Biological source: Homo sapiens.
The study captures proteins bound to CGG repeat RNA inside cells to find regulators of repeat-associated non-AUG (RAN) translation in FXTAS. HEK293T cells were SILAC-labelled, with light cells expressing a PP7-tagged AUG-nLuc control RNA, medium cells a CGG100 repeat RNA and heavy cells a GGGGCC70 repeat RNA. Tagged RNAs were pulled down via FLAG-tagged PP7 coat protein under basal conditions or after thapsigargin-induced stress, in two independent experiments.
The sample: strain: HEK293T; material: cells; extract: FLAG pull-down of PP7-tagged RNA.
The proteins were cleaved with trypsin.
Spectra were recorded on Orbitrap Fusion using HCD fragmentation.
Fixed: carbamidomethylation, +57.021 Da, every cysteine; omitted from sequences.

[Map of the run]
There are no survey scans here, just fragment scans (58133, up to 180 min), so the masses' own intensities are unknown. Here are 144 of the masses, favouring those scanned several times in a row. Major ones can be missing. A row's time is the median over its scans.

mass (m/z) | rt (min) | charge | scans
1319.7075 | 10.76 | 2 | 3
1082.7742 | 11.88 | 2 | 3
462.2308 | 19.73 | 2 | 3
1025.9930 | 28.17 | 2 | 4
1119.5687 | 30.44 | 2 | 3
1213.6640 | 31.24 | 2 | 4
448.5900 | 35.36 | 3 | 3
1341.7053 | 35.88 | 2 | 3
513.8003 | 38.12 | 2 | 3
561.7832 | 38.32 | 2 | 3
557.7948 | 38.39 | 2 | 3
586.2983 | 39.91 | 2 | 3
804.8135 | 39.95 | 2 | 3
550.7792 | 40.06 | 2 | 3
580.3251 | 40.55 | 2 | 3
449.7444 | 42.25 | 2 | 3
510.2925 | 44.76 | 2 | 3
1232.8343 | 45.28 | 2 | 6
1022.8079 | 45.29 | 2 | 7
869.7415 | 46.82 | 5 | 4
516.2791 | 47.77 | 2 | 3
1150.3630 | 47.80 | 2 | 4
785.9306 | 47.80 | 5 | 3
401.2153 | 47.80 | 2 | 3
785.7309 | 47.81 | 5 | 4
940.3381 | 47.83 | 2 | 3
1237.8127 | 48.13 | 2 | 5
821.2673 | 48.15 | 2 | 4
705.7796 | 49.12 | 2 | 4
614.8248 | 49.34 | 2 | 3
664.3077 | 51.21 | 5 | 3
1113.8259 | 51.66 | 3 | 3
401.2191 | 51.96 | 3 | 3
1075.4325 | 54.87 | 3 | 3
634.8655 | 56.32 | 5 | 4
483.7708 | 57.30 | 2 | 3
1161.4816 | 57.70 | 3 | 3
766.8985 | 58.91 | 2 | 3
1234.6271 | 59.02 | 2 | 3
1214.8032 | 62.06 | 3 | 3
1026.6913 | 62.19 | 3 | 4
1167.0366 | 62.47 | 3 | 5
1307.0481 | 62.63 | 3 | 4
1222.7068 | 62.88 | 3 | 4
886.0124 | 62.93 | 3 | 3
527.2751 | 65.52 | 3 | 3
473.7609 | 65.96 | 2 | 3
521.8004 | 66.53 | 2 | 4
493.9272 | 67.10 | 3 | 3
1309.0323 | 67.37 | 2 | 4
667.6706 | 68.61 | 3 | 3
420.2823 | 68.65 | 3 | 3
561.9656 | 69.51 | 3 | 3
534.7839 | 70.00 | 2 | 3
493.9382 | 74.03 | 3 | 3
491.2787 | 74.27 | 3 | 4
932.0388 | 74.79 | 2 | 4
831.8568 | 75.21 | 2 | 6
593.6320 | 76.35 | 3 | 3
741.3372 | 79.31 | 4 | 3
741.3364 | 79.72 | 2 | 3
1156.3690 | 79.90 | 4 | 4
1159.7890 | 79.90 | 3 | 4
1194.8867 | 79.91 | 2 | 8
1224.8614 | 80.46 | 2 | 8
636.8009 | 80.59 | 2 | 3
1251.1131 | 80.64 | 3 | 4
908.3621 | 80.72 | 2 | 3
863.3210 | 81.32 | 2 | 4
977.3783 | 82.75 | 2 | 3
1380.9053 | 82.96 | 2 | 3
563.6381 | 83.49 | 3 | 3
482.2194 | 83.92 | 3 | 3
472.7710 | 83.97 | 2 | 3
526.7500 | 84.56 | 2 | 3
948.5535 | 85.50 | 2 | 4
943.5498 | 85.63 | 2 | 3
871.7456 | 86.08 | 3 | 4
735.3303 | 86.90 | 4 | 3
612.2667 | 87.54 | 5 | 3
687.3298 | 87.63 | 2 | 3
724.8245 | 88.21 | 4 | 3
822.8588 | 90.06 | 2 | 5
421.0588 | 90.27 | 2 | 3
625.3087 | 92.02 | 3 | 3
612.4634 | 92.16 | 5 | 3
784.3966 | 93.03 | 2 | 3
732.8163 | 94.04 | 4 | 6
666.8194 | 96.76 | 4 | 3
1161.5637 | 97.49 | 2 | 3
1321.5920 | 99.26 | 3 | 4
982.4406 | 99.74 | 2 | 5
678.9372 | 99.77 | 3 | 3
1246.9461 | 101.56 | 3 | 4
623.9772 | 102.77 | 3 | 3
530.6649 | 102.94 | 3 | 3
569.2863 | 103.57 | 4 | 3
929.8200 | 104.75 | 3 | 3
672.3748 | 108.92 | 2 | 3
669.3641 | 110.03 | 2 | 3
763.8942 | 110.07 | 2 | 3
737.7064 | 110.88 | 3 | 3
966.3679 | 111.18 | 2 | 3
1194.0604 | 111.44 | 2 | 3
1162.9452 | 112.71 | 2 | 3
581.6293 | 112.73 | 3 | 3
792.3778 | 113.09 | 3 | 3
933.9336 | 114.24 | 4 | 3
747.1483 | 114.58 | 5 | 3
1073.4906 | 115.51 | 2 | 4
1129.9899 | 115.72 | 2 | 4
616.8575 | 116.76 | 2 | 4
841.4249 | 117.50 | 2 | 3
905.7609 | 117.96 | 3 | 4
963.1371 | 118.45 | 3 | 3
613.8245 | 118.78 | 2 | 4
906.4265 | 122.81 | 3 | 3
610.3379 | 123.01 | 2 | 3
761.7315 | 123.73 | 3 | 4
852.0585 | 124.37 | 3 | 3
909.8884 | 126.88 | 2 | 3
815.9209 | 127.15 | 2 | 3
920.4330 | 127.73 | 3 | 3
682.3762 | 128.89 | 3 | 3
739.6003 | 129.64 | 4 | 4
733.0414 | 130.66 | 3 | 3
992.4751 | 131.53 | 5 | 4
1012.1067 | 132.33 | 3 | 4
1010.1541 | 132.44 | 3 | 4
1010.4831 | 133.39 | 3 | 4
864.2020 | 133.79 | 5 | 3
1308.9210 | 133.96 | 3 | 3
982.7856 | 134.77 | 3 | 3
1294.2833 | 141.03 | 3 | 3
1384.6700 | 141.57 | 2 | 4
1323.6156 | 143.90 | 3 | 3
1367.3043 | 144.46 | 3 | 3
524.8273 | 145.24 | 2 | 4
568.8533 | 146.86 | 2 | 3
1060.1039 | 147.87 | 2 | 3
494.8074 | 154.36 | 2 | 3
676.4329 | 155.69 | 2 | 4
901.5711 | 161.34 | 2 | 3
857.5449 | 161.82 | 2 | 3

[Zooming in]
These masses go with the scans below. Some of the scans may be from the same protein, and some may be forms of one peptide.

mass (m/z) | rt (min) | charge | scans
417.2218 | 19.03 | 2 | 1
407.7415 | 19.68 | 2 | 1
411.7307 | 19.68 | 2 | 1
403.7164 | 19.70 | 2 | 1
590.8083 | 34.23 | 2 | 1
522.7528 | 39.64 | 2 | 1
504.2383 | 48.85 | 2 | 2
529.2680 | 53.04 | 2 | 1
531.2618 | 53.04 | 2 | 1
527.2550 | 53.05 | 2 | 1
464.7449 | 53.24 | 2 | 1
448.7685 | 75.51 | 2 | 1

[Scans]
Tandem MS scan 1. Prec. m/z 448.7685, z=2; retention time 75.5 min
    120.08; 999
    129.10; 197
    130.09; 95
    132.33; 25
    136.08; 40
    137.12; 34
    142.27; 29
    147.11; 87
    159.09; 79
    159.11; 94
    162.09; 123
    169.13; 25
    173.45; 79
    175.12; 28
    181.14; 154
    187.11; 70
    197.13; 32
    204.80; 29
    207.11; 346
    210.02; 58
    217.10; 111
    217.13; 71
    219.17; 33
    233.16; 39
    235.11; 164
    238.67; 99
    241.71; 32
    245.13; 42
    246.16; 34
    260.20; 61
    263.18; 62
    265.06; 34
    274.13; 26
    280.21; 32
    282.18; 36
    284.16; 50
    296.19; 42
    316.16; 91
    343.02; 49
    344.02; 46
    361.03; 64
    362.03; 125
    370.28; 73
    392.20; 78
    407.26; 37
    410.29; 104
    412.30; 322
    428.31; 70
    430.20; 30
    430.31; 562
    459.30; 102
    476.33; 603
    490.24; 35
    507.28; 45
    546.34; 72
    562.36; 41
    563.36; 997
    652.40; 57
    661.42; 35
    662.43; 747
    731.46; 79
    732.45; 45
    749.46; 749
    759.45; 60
Possible identities:
#1 FSVSPVVR[Label:13C(6)]	confident, 99%
Peak annotations: 120.08 imm(F), 159.11 int. SV-28, 169.13 int. PV-28, 181.14 y1, 187.11 int. SV, 197.13 int. PV, 207.11 a2, 217.10 b2-18, 235.11 b2, 238.67 y4^2, 263.18 y2-17, 280.21 y2, 282.18 y5^2, 284.16 int. VSP, 316.16 b3-18, 459.30 y4-17, 476.33 y4, 546.34 y5-17, 563.36 y5, 662.43 y6, 731.46 y7-18, 749.46 y7

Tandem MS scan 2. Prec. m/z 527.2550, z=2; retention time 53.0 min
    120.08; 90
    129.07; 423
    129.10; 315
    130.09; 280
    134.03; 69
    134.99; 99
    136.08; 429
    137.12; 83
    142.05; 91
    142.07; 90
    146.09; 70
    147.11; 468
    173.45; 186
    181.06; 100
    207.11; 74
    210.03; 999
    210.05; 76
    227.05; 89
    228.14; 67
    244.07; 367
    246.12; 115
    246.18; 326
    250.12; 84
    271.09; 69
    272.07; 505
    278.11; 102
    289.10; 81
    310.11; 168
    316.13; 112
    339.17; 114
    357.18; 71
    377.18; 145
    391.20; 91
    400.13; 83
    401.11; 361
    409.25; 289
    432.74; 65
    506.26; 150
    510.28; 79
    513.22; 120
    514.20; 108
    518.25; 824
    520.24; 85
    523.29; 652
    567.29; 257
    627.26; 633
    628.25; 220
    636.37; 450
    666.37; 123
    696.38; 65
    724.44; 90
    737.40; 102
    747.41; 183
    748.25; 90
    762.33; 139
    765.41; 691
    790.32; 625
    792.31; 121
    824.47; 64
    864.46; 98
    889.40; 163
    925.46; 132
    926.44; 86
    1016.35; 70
Possible identities:
#1 QCEINYVK	confident, 99%
Peak annotations: 129.10 y1-18, 130.09 y1-17, 136.08 imm(Y), 147.11 y1, 228.14 int. IN, 246.18 y2, 250.12 int. NY-28, 271.09 b2-18, 272.07 b2-17, 278.11 int. NY, 289.10 b2, 339.17 int. EIN-18, 357.18 int. EIN, 377.18 int. NYV, 391.20 int. INY, 400.13 b3-18, 401.11 b3-17, 409.25 y3, 506.26 y4-17, 514.20 b4-17, 518.25 precursor-18^2, 520.24 int. EINY, 523.29 y4, 627.26 b5-18, 636.37 y5, 747.41 y6-18, 765.41 y6, 790.32 b6-18

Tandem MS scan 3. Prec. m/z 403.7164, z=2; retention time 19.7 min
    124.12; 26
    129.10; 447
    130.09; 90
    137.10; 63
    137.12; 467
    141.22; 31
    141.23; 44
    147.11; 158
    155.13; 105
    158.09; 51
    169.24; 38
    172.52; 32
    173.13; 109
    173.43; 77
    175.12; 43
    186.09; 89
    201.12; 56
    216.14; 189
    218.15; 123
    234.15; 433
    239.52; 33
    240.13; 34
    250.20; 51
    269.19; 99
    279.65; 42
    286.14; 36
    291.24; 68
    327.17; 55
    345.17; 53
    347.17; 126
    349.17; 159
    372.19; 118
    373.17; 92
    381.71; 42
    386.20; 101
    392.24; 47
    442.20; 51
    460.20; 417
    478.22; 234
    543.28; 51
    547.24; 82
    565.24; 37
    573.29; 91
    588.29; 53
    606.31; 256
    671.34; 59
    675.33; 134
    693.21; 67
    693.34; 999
Possible identities:
#1 ISKEDSK	confident, 99%
Peak annotations: 129.10 y1-18, 130.09 y1-17, 147.11 y1, 173.13 a2, 201.12 b2, 216.14 y2-18, 234.15 y2, 327.17 int. SKE-18, 345.17 int. SKE, 347.17 y6^2, 349.17 y3, 373.17 int. KED, 460.20 y4-18, 478.22 y4, 573.29 b5, 606.31 y5, 675.33 y6-18, 693.34 y6

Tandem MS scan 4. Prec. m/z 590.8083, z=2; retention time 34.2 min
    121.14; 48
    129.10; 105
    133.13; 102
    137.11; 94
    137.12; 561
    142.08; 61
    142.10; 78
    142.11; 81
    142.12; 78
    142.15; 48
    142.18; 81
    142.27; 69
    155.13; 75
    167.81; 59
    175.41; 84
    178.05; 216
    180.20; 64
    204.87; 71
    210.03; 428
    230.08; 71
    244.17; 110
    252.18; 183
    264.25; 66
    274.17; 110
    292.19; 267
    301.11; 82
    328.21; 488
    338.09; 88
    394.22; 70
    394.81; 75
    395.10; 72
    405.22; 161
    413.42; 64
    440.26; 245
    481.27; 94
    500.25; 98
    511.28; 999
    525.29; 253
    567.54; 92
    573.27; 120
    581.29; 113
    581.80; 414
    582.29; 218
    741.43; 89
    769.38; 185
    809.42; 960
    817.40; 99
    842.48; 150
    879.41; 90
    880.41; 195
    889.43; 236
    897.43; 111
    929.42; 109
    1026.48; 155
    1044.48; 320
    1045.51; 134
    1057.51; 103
Possible identities:
#1 K[Label:13C(6)15N(2)]FQSFQDHK[Label:13C(6)15N(2)]	confident, 99%
Peak annotations: 137.12 y1-18, 155.13 y1, 274.17 y2-18, 292.19 y2, 481.27 b4-18, 581.80 precursor-18^2, 582.29 precursor-17^2, 769.38 y6, 879.41 y7-18, 880.41 y7-17, 889.43 b7, 897.43 y7, 1026.48 b8

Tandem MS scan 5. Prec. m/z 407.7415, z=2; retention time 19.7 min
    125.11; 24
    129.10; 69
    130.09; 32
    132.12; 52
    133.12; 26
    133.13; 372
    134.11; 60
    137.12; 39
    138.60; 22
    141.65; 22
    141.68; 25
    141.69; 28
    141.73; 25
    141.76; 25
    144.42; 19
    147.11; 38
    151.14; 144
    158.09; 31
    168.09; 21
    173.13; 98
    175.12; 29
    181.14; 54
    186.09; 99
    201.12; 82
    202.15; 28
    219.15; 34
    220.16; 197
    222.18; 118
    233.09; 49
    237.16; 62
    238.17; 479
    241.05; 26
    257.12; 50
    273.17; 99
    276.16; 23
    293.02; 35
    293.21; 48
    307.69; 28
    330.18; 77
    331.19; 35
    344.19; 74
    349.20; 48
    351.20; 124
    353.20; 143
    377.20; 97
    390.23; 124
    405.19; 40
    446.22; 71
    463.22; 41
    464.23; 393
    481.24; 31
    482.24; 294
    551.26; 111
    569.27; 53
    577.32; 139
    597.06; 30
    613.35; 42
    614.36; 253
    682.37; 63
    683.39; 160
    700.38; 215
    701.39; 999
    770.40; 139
Relative to scan 3, this peptide measures about 8.05 Da heavier. Shared peaks include scan 3's b2. Moved by the same mass, divided by the ion's charge: scan 3's y5 to 614.36, y6 to 701.39, y6^2 to 351.20.
Possible identities:
#1 ISK[Label:2H(4)]EDSK[Label:2H(4)]	confident, 99%
Peak annotations: 133.13 y1-18, 134.11 y1-17, 151.14 y1, 173.13 a2, 201.12 b2, 220.16 y2-18, 238.17 y2, 307.69 y5^2, 331.19 int. SK[Label:2H(4)]E-18, 349.20 int. SK[Label:2H(4)]E, 351.20 y6^2, 353.20 y3, 377.20 int. K[Label:2H(4)]ED, 464.23 y4-18, 482.24 y4, 577.32 b5, 614.36 y5, 683.39 y6-18, 701.39 y6

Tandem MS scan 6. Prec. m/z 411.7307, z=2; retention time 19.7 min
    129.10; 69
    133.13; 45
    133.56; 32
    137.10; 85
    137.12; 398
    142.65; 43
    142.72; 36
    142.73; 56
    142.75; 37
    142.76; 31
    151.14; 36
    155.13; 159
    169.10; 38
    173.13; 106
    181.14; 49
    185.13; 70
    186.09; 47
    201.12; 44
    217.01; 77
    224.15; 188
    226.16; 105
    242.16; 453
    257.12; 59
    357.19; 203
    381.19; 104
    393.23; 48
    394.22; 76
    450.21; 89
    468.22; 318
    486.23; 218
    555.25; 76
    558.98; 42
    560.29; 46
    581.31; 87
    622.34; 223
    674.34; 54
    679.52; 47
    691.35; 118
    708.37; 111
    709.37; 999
Compared with scan 3, this peptide measures about 16.03 Da heavier. Shared peaks include that scan's b2. Shifted by that mass: scan 3's y5 to 622.34, y6 to 709.37.
Possible identities:
#1 ISK[Label:13C(6)15N(2)]EDSK[Label:13C(6)15N(2)]	confident, 99%
Peak annotations: 137.12 y1-18, 155.13 y1, 173.13 a2, 201.12 b2, 224.15 y2-18, 242.16 y2, 357.19 y3, 381.19 int. K[Label:13C(6)15N(2)]ED, 468.22 y4-18, 486.23 y4, 581.31 b5, 622.34 y5, 691.35 y6-18, 709.37 y6

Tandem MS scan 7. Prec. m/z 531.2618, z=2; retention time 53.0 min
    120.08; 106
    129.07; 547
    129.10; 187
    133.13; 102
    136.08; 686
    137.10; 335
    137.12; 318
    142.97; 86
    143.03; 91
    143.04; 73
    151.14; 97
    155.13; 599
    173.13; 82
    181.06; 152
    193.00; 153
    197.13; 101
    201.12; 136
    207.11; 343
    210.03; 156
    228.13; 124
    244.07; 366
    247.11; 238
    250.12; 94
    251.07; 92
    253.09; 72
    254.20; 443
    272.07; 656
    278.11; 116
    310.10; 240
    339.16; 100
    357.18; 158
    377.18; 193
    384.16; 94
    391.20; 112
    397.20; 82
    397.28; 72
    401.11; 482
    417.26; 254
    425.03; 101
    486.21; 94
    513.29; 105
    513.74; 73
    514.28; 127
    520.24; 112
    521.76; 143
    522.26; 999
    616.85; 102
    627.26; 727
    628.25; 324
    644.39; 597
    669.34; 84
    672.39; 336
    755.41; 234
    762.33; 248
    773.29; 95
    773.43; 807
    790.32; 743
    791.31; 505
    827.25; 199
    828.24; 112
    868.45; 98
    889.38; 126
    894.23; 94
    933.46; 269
Compared with scan 2, this peptide measures about 8.01 Da heavier. Shifted by that mass: scan 2's y1 to 155.13, y2 to 254.20, y3 to 417.26, y5 to 644.39, y6 to 773.43.
Possible identities:
#1 QCEINYVK[Label:13C(6)15N(2)]	confident, 99%
Peak annotations: 136.08 imm(Y), 137.12 y1-18, 155.13 y1, 228.13 int. IN, 250.12 int. NY-28, 254.20 y2, 272.07 b2-17, 278.11 int. NY, 339.16 int. EIN-18, 357.18 int. EIN, 391.20 int. INY, 401.11 b3-17, 417.26 y3, 520.24 int. EINY, 522.26 precursor-18^2, 627.26 b5-18, 644.39 y5, 755.41 y6-18, 773.43 y6, 790.32 b6-18, 791.31 b6-17, 889.38 b7-18, 933.46 y7

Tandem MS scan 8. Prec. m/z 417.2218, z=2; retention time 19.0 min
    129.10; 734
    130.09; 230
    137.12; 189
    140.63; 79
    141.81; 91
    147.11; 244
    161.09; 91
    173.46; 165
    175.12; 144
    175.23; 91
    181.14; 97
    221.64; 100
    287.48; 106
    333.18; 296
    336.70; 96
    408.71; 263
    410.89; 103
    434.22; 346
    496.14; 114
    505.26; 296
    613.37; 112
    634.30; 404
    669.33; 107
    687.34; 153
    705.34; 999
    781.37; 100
Possible identities:
#1 KAEATGEK	confident, 99%
Peak annotations: 129.10 y1-18, 130.09 y1-17, 147.11 y1, 333.18 y3, 408.71 precursor-17^2, 434.22 y4, 505.26 y5, 634.30 y6, 705.34 y7

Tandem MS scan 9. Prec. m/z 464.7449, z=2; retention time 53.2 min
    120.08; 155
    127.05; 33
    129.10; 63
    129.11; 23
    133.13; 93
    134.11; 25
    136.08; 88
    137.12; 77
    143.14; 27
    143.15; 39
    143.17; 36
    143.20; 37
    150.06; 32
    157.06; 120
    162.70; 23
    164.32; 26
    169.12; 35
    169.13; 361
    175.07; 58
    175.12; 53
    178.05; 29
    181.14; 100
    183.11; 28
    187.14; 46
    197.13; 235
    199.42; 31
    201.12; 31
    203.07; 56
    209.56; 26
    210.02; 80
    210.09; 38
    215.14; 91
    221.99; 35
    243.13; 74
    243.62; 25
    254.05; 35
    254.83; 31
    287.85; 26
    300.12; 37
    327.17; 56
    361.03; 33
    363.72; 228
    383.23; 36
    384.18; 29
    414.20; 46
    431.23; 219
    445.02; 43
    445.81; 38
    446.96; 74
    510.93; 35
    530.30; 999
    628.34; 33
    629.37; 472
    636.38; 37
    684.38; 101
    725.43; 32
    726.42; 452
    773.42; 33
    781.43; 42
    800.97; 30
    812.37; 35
Possible identities:
#1 SDPVVSYR[Label:13C(6)]	confident, 99%
Peak annotations: 136.08 imm(Y), 169.13 int. PV-28, 175.07 a2, 181.14 y1, 197.13 int. PV, 203.07 b2, 300.12 b3, 327.17 y2-17, 363.72 y6^2, 383.23 int. PVVS, 414.20 y3-17, 431.23 y3, 530.30 y4, 629.37 y5, 726.42 y6

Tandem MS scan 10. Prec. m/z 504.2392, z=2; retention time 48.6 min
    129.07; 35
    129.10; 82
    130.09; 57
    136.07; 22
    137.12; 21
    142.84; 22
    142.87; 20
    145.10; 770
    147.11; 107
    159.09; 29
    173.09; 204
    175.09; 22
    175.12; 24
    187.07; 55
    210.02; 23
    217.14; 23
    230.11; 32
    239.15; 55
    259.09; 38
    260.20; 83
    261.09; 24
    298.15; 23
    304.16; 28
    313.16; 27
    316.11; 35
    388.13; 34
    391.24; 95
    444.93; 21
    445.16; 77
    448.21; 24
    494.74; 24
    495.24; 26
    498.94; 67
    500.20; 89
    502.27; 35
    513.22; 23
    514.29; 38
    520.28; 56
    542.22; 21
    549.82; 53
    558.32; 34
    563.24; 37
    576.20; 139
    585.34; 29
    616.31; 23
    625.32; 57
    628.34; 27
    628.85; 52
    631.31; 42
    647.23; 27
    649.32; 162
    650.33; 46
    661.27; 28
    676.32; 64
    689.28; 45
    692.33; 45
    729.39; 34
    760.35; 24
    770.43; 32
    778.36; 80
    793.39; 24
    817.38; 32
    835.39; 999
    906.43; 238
Possible identities:
#1 TAGEEEMIK	confident, 99%
Peak annotations: 129.07 int. AG, 129.10 y1-18, 130.09 y1-17, 145.10 a2, 147.11 y1, 173.09 b2, 187.07 int. GE, 230.11 b3, 259.09 int. EE, 260.20 y2, 261.09 int. EM, 316.11 int. GEE, 388.13 int. EEE, 391.24 y3, 445.16 int. GEEE, 495.24 precursor-18^2, 502.27 y4-18, 520.28 y4, 631.31 y5-18, 649.32 y5, 760.35 y6-18, 778.36 y6, 817.38 y7-18, 835.39 y7, 906.43 y8

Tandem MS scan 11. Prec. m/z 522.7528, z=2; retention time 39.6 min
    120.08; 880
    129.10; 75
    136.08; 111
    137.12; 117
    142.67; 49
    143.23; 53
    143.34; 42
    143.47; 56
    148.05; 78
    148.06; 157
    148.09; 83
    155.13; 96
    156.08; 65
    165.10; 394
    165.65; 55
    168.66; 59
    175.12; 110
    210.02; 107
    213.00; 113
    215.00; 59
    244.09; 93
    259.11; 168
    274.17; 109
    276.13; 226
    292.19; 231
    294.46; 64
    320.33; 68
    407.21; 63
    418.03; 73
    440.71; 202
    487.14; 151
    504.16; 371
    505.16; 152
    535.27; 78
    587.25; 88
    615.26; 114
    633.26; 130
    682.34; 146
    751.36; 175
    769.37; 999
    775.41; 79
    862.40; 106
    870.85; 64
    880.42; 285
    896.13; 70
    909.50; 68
Against scan 4, this peptide measures about 136.11 Da lighter. Recurring here: that scan's y1, y2 and y6.
Possible identities:
#1 FQSFQDHK[Label:13C(6)15N(2)]	confident, 99%
Peak annotations: 120.08 imm(F), 137.12 y1-18, 155.13 y1, 244.09 int. QD, 259.11 b2-17, 274.17 y2-18, 276.13 b2, 292.19 y2, 407.21 y3, 440.71 y7-17^2, 535.27 y4, 682.34 y5, 751.36 y6-18, 769.37 y6

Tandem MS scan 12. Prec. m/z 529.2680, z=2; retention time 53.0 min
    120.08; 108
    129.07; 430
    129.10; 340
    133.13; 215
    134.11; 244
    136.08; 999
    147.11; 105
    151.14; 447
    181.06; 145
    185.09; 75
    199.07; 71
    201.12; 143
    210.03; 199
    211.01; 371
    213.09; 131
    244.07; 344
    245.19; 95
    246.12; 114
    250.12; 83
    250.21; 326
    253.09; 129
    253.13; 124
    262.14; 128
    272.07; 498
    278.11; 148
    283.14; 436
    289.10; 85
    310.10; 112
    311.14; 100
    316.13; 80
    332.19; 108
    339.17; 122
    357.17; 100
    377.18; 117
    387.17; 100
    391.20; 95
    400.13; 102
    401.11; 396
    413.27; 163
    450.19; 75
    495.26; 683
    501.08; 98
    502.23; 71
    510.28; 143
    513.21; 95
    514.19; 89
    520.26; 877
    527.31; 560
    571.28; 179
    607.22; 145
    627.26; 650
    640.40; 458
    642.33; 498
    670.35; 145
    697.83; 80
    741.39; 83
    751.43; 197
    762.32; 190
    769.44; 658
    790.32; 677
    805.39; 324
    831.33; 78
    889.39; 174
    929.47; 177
Relative to scan 2, the neutral mass is about 4.03 Da heavier. Shared peaks include that scan's b2. Shifted by that mass: that scan's y1 to 151.14, y2 to 250.21, y3 to 413.27, y4 to 527.31, y5 to 640.40.
Possible identities:
#1 QCEINYVK[Label:2H(4)]	confident, 99%
Peak annotations: 133.13 y1-18, 134.11 y1-17, 136.08 imm(Y), 151.14 y1, 250.12 int. NY-28, 250.21 y2, 272.07 b2-17, 278.11 int. NY, 289.10 b2, 339.17 int. EIN-18, 357.17 int. EIN, 377.18 int. NYV, 391.20 int. INY, 400.13 b3-18, 401.11 b3-17, 413.27 y3, 510.28 y4-17, 513.21 b4-18, 514.19 b4-17, 520.26 precursor-18^2, 527.31 y4, 627.26 b5-18, 640.40 y5, 751.43 y6-18, 769.44 y6, 790.32 b6-18, 889.39 b7-18, 929.47 y7

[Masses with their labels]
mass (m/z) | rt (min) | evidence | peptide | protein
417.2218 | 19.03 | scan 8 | KAEATGEK | HMGA2
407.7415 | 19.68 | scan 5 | ISK[Label:2H(4)]EDSK[Label:2H(4)] | FRG1
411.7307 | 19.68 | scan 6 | ISK[Label:13C(6)15N(2)]EDSK[Label:13C(6)15N(2)] | FRG1
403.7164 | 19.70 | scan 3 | ISKEDSK | FRG1
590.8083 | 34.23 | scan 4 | K[Label:13C(6)15N(2)]FQSFQDHK[Label:13C(6)15N(2)] | FRG1
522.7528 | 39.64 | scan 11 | FQSFQDHK[Label:13C(6)15N(2)] | FRG1
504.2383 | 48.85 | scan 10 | TAGEEEMIK | FRG1
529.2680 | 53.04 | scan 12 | QCEINYVK[Label:2H(4)] | FRG1
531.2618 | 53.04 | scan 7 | QCEINYVK[Label:13C(6)15N(2)] | FRG1
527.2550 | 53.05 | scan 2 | QCEINYVK | FRG1
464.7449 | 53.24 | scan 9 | SDPVVSYR[Label:13C(6)] | EEF2
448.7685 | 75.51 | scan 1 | FSVSPVVR[Label:13C(6)] | EEF2

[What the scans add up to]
- Scans 1 and 9: 2 peptides of Elongation factor 2 (EEF2, P13639). These scans cover residues 499-506 and 573-580 of its 858 residues.
- Scans 2, 3, 4, 5, 6, 7, 10, 11 and 12: 5 peptides of Protein FRG1 (FRG1, Q14331). These scans cover residues 171-179, 204-220 and 223-229 of its 258 residues.